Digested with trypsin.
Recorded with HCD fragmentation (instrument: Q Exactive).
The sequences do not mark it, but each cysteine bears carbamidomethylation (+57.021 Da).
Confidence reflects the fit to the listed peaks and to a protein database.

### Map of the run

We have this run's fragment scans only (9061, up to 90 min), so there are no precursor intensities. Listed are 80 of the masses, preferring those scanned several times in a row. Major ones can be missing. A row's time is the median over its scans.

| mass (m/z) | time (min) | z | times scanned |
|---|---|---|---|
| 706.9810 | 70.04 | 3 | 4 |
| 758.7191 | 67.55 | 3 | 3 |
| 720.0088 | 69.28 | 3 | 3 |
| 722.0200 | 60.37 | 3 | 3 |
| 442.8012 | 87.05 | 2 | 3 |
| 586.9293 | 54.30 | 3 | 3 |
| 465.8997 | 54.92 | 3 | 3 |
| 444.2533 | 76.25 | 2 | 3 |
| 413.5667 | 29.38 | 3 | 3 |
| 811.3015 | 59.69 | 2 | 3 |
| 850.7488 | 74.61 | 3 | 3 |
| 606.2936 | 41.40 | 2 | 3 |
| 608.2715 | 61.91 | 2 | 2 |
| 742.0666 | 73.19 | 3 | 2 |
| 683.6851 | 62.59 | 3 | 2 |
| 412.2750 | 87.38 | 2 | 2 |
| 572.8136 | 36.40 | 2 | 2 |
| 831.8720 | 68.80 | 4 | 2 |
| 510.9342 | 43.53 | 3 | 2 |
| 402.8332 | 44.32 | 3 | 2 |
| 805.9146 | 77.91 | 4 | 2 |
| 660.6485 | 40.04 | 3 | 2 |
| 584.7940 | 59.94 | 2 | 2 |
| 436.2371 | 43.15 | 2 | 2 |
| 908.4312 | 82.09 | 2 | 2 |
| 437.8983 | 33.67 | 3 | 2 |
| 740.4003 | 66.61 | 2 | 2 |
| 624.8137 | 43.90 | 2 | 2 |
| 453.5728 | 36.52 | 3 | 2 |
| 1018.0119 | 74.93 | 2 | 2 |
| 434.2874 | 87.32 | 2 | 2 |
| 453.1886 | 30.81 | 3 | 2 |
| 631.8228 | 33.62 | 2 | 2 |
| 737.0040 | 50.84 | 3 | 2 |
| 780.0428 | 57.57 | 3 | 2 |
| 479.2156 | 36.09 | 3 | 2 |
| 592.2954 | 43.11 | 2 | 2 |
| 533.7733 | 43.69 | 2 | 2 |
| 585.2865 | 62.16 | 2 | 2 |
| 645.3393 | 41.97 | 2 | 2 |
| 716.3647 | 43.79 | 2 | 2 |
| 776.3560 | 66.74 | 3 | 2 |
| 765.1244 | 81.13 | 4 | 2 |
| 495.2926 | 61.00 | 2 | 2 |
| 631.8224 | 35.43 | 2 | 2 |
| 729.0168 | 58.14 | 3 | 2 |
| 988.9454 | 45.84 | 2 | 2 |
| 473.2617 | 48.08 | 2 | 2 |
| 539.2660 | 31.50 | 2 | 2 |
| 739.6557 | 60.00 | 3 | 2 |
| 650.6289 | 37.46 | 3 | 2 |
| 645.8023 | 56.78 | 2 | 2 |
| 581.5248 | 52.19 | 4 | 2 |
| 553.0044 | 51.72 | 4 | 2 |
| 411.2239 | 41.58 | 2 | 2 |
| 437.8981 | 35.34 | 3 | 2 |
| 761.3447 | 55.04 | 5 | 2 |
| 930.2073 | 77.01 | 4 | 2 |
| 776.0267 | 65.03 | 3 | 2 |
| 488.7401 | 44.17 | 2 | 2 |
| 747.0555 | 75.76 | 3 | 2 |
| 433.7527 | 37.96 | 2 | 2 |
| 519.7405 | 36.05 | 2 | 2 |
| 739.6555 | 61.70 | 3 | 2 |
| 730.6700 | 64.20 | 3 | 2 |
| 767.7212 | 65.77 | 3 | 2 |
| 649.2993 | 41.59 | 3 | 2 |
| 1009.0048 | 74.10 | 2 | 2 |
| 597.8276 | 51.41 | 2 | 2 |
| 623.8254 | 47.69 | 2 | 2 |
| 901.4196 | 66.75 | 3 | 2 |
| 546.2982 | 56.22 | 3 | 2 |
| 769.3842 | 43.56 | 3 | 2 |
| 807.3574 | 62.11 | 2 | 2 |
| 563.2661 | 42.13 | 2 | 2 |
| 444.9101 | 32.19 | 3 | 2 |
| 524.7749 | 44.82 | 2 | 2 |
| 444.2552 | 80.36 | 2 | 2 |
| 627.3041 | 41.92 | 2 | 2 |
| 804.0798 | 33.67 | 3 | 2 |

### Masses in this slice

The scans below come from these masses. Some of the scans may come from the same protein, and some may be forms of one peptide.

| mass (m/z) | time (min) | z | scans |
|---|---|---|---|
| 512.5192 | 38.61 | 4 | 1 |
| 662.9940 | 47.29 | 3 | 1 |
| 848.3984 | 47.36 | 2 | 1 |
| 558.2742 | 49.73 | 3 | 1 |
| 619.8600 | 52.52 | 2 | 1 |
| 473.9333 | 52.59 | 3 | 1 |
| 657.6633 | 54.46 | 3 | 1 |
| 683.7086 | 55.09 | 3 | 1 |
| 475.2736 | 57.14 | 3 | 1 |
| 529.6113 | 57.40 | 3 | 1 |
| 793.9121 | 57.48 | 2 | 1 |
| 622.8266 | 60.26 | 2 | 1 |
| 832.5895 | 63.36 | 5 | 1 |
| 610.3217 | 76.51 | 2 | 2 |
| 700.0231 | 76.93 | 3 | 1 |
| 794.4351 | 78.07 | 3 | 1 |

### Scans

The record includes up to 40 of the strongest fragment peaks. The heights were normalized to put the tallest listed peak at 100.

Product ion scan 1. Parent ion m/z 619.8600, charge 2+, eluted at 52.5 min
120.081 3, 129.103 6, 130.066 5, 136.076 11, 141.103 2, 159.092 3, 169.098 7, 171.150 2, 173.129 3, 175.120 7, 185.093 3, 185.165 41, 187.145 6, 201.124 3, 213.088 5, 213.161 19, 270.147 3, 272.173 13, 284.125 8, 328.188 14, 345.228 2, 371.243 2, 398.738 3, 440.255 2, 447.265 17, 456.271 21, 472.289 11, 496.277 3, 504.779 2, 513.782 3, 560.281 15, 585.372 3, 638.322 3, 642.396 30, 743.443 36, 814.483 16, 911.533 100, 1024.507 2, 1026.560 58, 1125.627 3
Matched peaks: 141.103: internal PA-CO; 169.098: internal PA; 173.129: internal TV-CO; 175.120: y1; 185.093: internal DP-CO; 185.165: a2; 201.124: internal TV; 213.088: internal DP; 213.161: b2; 270.147: internal PAT; 272.173: y2; 284.125: internal DPA; 328.188: b3; 371.243: y3; 398.738: y8-H2O 2+; 440.255: internal PATGL; 447.265: y9-H2O 2+; 456.271: y9 2+; 472.289: y4; 496.277: b5; 504.779: y10-H2O 2+; 513.782: y10 2+; 585.372: y5; 642.396: y6; 743.443: y7; 814.483: y8; 911.533: y9; 1026.560: y10; 1125.627: y11
Call: IVDPATGLTVPR
Conf.: almost certain

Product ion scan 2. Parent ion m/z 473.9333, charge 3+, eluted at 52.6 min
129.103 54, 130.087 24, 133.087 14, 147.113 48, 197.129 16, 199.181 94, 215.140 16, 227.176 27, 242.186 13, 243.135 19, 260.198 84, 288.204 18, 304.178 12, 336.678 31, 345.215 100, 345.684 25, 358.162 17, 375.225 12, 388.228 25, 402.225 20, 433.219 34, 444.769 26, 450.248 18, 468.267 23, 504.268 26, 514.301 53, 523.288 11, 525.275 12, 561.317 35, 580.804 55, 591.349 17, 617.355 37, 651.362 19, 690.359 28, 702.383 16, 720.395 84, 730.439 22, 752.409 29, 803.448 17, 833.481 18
Matched peaks: 129.103: y1-H2O; 130.087: y1-NH3; 147.113: y1; 215.140: internal EL-CO; 242.186: y2-H2O; 243.135: internal EL; 260.198: y2; 304.178: b2; 336.678: b5-H2O 2+; 345.684: b5 2+; 358.162: internal LED; 375.225: y3; 402.225: b6 2+; 433.219: b3; 504.268: y4; 523.288: b8 2+; 561.317: b4; 580.804: b9 2+; 617.355: y5; 690.359: b5; 730.439: y6; 803.448: b6
Call: RFEKELLEDLK
Conf.: almost certain
Probably co-isolated: IIEFVPTK/2 at m/z 473.78, with 227.176: b2; 345.215: y3; 591.349: y5; 720.395: y6; 833.481: y7

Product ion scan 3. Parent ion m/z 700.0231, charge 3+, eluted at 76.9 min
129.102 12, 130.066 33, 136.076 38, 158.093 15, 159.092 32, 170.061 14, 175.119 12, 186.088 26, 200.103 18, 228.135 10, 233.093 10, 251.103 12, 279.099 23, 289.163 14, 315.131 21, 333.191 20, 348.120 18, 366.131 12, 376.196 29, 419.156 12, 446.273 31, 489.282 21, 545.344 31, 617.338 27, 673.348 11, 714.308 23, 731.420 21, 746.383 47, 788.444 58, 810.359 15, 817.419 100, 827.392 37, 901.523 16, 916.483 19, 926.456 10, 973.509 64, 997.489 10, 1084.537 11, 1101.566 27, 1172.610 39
Matched peaks: 158.093: a2; 175.119: y1; 186.088: b2; 200.103: internal AQ; 228.135: internal GVA; 289.163: y2; 315.131: b3; 376.196: y3; 489.282: y4; 617.338: y5; 714.308: b7; 746.383: y6; 810.359: b8-NH3; 817.419: y7; 827.392: b8; 916.483: y8; 926.456: b9; 973.509: y9; 997.489: b10; 1084.537: y10-NH3; 1101.566: y10; 1172.610: y11
Call: NAEAEAQLVAQGVAEQLSNR
Conf.: almost certain

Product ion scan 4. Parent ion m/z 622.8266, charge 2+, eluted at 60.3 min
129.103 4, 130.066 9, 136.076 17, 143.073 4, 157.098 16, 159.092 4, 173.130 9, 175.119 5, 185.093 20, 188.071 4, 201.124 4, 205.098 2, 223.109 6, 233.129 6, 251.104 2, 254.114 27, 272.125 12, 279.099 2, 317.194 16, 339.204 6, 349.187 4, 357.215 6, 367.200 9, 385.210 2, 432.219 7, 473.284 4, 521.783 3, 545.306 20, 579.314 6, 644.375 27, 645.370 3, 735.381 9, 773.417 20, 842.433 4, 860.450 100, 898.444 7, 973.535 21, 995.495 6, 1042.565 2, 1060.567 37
Matched peaks: 157.098: a2; 173.130: internal SI-CO; 175.119: y1; 185.093: b2; 201.124: internal SI; 254.114: b3-H2O; 272.125: b3; 317.194: y3; 357.215: a4; 367.200: b4-H2O; 385.210: b4; 432.219: y4; 521.783: y10-H2O 2+; 545.306: y5; 579.314: y11 2+; 644.375: y6; 773.417: y7; 842.433: y8-H2O; 860.450: y8; 973.535: y9; 1042.565: y10-H2O; 1060.567: y10
Call: SPSISEVIDAAR
Conf.: almost certain

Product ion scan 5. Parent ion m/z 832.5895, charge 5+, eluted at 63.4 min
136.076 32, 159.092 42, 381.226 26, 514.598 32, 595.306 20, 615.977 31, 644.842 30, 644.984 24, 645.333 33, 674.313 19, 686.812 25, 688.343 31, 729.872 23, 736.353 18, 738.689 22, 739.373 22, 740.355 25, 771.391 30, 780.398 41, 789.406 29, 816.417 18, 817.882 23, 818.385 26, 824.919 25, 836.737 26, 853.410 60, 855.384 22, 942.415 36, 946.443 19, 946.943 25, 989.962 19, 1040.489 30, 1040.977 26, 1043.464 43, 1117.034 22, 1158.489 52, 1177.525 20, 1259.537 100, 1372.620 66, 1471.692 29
Matched peaks: 136.076: immonium Y; 159.092: immonium W; 381.226: y3; 595.306: b11 2+; 644.842: b12 2+; 674.313: b6; 686.812: y12 2+; 729.872: b14-H2O 2+; 736.353: y13 2+; 740.355: y6; 780.398: b15-H2O 2+; 789.406: b15 2+; 816.417: b16-NH3 2+; 817.882: y14 2+; 818.385: y14 2+ M+1; 824.919: b16 2+; 853.410: y15 2+; 855.384: y7; 942.415: y8; 946.443: y16 2+; 946.943: y16 2+ M+1; 989.962: y17 2+; 1040.489: p 4+; 1043.464: y9; 1158.489: y10; 1259.537: y11; 1372.620: y12; 1471.692: y13
Call: STNKENPPHIAVSTTAGTGSETSWAYVITDTSDMNNPHK
Conf.: almost certain

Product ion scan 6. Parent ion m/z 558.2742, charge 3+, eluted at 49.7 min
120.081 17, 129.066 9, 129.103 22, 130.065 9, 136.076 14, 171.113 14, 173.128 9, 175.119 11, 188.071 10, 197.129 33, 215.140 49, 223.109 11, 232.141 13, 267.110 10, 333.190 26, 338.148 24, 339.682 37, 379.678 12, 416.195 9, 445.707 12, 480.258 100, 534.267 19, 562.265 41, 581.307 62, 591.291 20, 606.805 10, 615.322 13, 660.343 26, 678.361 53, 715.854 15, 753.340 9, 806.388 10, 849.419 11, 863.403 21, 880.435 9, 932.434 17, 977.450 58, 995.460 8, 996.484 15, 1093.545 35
Matched peaks: 120.081: immonium F; 175.119: y1; 215.140: a2; 232.141: y2; 267.110: internal EH; 333.190: y3; 338.148: internal AEH; 339.682: y6 2+; 416.195: internal PFGN; 480.258: y4; 562.265: b5-H2O; 581.307: y5; 606.805: y11-H2O 2+; 660.343: y6-H2O; 678.361: y6; 715.854: y13 2+; 806.388: b7-H2O; 849.419: y8; 863.403: b8-H2O; 977.450: b9-H2O; 995.460: b9; 996.484: y9; 1093.545: y10
Call: EIAEHPFGNPTFTGR
Conf.: almost certain

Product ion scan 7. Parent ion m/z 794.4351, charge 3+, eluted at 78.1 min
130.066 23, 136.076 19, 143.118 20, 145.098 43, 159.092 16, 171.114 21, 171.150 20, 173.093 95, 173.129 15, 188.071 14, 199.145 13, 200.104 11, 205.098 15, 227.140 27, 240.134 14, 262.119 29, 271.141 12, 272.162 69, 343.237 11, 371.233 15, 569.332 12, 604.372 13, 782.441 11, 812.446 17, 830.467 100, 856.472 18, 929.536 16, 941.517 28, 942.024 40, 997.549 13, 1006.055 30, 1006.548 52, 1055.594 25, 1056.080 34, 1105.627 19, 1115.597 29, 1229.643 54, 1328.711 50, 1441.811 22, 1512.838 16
Matched peaks: 143.118: internal AV-CO; 145.098: a2; 171.114: internal AV; 171.150: internal VV-CO; 173.093: b2; 199.145: internal VV; 200.104: internal AQ; 271.141: internal AQA; 272.162: b3; 343.237: a4; 371.233: b4; 569.332: internal PETLK; 604.372: y5; 812.446: y7-H2O; 830.467: y7; 856.472: y16 2+; 929.536: y8; 941.517: y18 2+; 942.024: y18 2+ M+1; 997.549: y19-NH3 2+; 1006.055: y19 2+; 1006.548: y19 2+ M+1; 1055.594: y20 2+; 1115.597: y10; 1229.643: y11; 1328.711: y12; 1441.811: y13; 1512.838: y14
Call: TAVVEGLAQAIVNGEVPETLKDK
Conf.: almost certain

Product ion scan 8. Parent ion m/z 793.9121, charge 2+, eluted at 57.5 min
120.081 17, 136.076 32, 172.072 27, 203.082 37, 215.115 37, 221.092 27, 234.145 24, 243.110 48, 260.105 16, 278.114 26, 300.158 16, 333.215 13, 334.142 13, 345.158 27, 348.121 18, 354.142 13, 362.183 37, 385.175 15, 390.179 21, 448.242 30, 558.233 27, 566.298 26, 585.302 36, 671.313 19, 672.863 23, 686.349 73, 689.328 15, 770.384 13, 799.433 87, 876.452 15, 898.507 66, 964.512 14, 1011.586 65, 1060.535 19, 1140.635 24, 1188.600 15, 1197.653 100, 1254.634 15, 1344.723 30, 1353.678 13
Matched peaks: 120.081: immonium F; 172.072: b3; 215.115: a4; 234.145: y2; 243.110: b4; 300.158: internal GEL; 333.215: y3; 334.142: internal FGE; 354.142: internal THD; 362.183: a5; 390.179: b5; 448.242: y4; 558.233: b7-H2O; 585.302: y5; 671.313: b8-H2O; 672.863: y12 2+; 686.349: y6; 689.328: b8; 770.384: b9-H2O; 799.433: y7; 898.507: y8; 1011.586: y9; 1140.635: y10; 1197.653: y11; 1344.723: y12; 1353.678: b14
Call: GGGAFGELVITHDVSK
Conf.: almost certain

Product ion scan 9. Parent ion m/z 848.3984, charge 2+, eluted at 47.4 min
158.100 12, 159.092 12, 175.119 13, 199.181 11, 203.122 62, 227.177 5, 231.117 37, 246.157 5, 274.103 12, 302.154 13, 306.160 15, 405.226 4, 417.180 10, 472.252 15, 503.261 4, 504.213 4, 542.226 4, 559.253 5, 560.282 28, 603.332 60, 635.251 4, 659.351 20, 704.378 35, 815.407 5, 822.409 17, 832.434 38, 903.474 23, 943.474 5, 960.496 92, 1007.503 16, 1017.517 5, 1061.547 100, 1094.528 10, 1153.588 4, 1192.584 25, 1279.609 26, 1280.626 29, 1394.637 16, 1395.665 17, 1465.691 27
Matched peaks: 175.119: y1; 203.122: a2; 231.117: b2; 274.103: internal ADS; 302.154: b3; 306.160: y2; 405.226: y3; 417.180: b4; 504.213: b5; 603.332: y5; 635.251: b6; 704.378: y6; 815.407: y7-NH3; 832.434: y7; 903.474: y8; 943.474: y9-NH3; 960.496: y9; 1061.547: y10; 1192.584: y11; 1279.609: y12; 1394.637: y13; 1465.691: y14
Call: MVADSMTGAQTPTVMR
Conf.: almost certain

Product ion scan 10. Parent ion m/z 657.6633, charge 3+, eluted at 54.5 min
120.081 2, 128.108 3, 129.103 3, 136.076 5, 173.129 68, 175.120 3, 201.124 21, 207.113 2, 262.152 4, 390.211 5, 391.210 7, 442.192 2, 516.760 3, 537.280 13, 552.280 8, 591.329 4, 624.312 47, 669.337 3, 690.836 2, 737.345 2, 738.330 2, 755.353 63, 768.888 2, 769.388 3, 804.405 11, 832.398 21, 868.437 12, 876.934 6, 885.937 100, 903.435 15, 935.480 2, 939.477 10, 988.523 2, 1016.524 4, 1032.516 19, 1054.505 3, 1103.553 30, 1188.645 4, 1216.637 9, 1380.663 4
Matched peaks: 120.081: immonium F; 136.076: immonium Y; 173.129: a2; 175.120: y1; 201.124: b2; 262.152: y2; 390.211: y3; 391.210: internal YAR; 442.192: internal PGTAD; 516.760: b10 2+; 537.280: y4; 552.280: b11 2+; 591.329: b5; 624.312: y5; 690.836: y13 2+; 737.345: y6-H2O; 738.330: y6-NH3; 755.353: y6; 768.888: y14 2+; 769.388: y14 2+ M+1; 804.405: y15 2+; 868.437: y7; 876.934: y16-H2O 2+; 885.937: y16 2+; 935.480: y17 2+; 939.477: y8; 1032.516: b10; 1054.505: y9; 1103.553: b11; 1188.645: a12; 1216.637: b12; 1380.663: y13
Call: TVYARPGTADAIMSFQSR
Conf.: almost certain

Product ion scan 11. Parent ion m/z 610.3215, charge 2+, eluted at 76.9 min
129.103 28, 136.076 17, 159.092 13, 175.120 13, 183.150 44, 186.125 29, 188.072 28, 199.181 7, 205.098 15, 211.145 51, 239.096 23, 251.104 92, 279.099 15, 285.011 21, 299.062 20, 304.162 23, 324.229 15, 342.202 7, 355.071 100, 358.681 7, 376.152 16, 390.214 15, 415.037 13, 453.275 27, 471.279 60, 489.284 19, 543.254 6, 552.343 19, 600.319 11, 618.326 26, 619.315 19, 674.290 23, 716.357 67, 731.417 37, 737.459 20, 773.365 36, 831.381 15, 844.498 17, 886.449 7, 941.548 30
Matched peaks: 136.076: immonium Y; 159.092: immonium W; 205.098: y1; 251.104: a2; 279.099: b2; 324.229: internal PLI; 342.202: internal IEV; 376.152: b3; 390.214: y3; 453.275: internal PLIE; 471.279: y8 2+; 489.284: y4; 552.343: internal PLIEV; 600.319: y5-H2O; 618.326: y5; 731.417: y6; 844.498: y7; 941.548: y8
Call: DYPLIEVGKW
Conf.: almost certain

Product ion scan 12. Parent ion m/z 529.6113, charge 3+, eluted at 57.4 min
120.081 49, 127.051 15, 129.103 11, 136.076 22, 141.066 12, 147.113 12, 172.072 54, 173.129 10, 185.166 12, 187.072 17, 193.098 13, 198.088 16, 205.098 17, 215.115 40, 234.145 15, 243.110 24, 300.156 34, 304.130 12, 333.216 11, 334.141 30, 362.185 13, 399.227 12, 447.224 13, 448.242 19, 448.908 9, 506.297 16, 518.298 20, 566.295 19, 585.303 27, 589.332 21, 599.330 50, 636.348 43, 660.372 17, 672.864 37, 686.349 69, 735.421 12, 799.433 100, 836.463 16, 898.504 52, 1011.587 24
The same neutral mass as scan 8, at another charge and at about the same time. Recurring here: scan 8's y3, y4, y5, y6, y7, y8, y9 and y12 2+.
Matched peaks: 120.081: immonium F; 129.103: y1-H2O; 147.113: y1; 172.072: b3; 187.072: internal GE; 205.098: internal FG; 215.115: a4; 234.145: y2; 243.110: b4; 300.156: internal GEL; 333.216: y3; 334.141: internal FGE; 399.227: internal GELV; 447.224: internal FGEL; 448.242: y4; 506.297: y9 2+; 585.303: y5; 599.330: y11 2+; 672.864: y12 2+; 686.349: y6; 799.433: y7; 898.504: y8; 1011.587: y9
Call: GGGAFGELVITHDVSK
Conf.: almost certain

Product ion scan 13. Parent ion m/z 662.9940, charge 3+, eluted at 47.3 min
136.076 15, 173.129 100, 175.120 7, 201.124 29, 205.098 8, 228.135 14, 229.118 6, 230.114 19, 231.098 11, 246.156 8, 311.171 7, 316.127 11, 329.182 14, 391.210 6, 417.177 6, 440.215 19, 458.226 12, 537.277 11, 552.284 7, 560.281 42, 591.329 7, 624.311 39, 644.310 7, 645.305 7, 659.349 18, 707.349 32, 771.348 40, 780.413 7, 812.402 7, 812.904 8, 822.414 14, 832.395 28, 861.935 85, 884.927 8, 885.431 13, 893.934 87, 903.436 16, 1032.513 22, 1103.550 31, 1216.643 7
Relative to scan 10, this peptide measures about 15.99 Da heavier. The peaks in common include that scan's b5, b10, b11, b11 2+, b12, y1, y4 and y5. Moved by the same mass, divided by the ion's charge: scan 10's y6 to 771.348, y15 2+ to 812.402, y16 2+ to 893.934.
Matched peaks: 136.076: immonium Y; 173.129: a2; 175.120: y1; 201.124: b2; 230.114: internal GTA; 391.210: internal YAR; 537.277: y4; 552.284: b11 2+; 591.329: b5; 624.311: y5; 707.349: y6-CH4SO; 771.348: y6; 812.402: y15 2+; 812.904: y15 2+ M+1; 861.935: y16-CH4SO 2+; 884.927: y16-H2O 2+; 885.431: y16-H2O 2+ M+1; 893.934: y16 2+; 1032.513: b10; 1103.550: b11; 1216.643: b12
Call: TVYARPGTADAIM(ox)SFQSR
Conf.: almost certain

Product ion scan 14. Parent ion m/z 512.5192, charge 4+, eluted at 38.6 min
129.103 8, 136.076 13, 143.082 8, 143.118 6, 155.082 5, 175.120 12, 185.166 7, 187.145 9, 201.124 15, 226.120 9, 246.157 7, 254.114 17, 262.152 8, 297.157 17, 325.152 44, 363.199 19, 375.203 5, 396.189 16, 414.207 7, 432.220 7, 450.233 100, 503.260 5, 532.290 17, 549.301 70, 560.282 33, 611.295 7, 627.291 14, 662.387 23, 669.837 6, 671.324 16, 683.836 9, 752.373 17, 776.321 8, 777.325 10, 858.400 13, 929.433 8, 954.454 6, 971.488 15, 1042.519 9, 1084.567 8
Matched peaks: 143.082: internal AA; 175.120: y1; 254.114: b3-H2O; 262.152: y2; 325.152: b4-H2O; 363.199: y3; 396.189: b5-H2O; 432.220: y4-H2O; 450.233: y4; 549.301: y5; 627.291: b13-H2O 2+; 662.387: y6; 683.836: b14-H2O 2+
Call: EAAAAGDKDKANELLVSTSR picked at isotope +1
Conf.: highly likely

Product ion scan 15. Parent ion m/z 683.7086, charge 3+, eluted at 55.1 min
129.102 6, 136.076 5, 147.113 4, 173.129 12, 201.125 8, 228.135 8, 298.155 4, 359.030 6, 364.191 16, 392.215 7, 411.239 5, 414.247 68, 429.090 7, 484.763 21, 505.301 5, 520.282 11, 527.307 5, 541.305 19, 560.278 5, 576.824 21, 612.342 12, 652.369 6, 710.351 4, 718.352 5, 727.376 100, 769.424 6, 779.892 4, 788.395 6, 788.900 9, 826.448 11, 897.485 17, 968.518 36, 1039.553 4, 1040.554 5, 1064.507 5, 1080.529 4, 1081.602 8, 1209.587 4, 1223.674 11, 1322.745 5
Matched peaks: 173.129: a2; 201.125: b2; 364.191: y7 2+; 414.247: y4; 484.763: b9 2+; 541.305: b10 2+; 576.824: b11 2+; 612.342: b12 2+; 710.351: y7-NH3; 727.376: y7; 769.424: b7; 826.448: y8; 897.485: b8; 968.518: b9; 1081.602: b10; 1223.674: b12; 1322.745: b13
Call: LSTRPVDQALAAVPTDPAAR
Conf.: highly likely

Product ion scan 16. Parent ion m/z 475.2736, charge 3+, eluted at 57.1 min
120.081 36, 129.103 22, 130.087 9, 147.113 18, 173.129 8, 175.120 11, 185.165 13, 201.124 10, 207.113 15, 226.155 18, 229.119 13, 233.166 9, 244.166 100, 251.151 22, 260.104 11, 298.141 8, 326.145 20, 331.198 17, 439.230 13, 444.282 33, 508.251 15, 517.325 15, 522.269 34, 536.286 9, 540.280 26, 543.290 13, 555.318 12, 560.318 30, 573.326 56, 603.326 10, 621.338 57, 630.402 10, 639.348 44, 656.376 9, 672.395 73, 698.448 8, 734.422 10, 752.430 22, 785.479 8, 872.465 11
Matched peaks: 129.103: y1-H2O; 130.087: y1-NH3; 147.113: y1; 173.129: internal TV-CO; 201.124: internal TV; 226.155: y2-H2O; 229.119: internal VE; 244.166: y2; 251.151: internal HI; 326.145: b3; 439.230: b4; 444.282: y4; 522.269: b5-H2O; 540.280: b5; 555.318: y5-H2O; 573.326: y5; 621.338: b6-H2O; 639.348: b6; 672.395: y6; 734.422: b7-H2O; 752.430: b7; 785.479: y7
Call: TSHITVIVESLPK
Conf.: highly likely

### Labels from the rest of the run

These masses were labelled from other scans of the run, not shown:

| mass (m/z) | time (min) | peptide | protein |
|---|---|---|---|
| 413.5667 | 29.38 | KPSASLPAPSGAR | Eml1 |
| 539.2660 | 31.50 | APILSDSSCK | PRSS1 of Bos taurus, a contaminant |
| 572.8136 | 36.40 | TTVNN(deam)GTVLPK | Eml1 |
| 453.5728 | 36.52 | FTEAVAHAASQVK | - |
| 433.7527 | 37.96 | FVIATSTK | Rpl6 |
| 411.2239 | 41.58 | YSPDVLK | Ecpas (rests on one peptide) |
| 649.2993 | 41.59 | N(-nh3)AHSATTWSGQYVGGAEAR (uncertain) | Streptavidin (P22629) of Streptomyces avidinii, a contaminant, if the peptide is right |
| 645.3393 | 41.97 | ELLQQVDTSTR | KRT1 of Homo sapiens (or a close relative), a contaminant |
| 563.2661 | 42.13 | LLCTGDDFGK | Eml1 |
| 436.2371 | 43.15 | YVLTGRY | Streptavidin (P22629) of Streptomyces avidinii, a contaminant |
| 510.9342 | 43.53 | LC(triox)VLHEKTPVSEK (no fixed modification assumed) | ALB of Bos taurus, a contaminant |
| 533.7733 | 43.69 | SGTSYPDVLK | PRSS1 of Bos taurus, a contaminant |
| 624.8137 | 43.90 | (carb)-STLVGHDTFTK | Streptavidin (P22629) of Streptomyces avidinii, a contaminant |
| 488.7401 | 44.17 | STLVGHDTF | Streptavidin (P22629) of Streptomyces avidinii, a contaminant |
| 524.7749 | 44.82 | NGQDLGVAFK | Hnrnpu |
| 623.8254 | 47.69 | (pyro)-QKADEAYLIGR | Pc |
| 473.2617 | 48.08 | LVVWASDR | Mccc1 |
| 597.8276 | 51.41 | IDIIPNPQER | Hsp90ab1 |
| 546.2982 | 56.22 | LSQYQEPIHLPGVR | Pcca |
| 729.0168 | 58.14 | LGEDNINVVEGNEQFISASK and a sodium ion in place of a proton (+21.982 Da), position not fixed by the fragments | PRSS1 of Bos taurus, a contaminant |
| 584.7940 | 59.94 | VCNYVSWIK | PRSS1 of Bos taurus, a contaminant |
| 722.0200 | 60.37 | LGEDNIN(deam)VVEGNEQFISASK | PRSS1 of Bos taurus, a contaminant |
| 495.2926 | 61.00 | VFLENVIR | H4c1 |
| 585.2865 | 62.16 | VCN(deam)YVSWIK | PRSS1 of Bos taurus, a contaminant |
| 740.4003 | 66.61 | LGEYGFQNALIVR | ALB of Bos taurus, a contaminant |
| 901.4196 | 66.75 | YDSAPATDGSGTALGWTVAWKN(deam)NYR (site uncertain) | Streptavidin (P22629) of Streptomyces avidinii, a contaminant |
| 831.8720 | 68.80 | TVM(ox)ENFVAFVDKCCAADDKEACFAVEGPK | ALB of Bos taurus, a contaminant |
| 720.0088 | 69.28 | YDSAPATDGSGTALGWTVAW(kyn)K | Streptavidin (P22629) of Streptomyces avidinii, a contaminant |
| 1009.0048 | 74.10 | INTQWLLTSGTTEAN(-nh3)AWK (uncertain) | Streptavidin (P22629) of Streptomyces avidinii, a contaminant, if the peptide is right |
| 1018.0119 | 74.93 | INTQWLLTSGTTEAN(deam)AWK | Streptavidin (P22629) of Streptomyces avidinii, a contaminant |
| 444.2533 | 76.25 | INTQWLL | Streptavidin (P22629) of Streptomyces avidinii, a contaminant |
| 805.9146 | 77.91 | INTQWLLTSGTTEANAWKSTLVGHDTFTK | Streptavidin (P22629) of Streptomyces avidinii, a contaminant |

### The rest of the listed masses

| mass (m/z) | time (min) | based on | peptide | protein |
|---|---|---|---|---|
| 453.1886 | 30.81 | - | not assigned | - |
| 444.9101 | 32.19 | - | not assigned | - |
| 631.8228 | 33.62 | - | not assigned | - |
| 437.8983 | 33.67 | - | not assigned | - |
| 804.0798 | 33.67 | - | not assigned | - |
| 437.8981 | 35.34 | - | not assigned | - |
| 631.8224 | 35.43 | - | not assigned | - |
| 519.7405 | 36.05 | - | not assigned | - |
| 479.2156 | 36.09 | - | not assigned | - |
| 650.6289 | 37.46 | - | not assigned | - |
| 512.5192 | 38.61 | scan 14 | EAAAAGDKDKANELLVSTSR picked at isotope +1 | - |
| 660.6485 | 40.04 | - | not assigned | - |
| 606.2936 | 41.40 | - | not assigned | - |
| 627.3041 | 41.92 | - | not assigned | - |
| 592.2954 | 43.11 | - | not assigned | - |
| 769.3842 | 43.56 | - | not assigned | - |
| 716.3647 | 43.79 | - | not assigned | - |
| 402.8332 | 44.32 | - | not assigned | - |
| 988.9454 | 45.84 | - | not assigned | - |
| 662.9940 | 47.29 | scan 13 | TVYARPGTADAIM(ox)SFQSR | - |
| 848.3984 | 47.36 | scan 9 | MVADSMTGAQTPTVMR | - |
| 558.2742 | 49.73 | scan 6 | EIAEHPFGNPTFTGR | - |
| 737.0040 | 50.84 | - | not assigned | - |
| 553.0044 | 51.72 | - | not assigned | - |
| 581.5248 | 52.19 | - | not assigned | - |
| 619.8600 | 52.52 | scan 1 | IVDPATGLTVPR | - |
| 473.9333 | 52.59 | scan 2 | RFEKELLEDLK | - |
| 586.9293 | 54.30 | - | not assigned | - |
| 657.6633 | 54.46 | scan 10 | TVYARPGTADAIMSFQSR | - |
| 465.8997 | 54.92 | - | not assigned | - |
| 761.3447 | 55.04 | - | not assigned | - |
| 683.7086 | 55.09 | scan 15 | LSTRPVDQALAAVPTDPAAR | - |
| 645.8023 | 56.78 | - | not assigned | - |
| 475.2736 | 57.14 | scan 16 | TSHITVIVESLPK | - |
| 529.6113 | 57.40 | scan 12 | GGGAFGELVITHDVSK | - |
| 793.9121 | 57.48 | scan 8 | GGGAFGELVITHDVSK | - |
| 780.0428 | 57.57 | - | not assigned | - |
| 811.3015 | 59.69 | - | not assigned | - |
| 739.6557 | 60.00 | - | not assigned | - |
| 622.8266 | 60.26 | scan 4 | SPSISEVIDAAR | - |
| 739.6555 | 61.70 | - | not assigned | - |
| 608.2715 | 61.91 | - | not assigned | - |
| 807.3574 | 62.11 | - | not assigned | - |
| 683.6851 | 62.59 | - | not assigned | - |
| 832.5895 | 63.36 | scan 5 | STNKENPPHIAVSTTAGTGSETSWAYVITDTSDMNNPHK | - |
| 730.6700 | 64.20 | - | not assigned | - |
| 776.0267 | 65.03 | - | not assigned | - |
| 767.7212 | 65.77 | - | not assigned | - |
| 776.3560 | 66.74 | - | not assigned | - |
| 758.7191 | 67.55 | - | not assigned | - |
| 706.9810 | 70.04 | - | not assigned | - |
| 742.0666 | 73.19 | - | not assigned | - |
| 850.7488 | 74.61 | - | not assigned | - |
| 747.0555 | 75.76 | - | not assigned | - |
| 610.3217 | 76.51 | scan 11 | DYPLIEVGKW | - |
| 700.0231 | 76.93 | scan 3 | NAEAEAQLVAQGVAEQLSNR | - |
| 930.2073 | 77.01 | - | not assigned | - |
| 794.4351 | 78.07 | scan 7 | TAVVEGLAQAIVNGEVPETLKDK | - |
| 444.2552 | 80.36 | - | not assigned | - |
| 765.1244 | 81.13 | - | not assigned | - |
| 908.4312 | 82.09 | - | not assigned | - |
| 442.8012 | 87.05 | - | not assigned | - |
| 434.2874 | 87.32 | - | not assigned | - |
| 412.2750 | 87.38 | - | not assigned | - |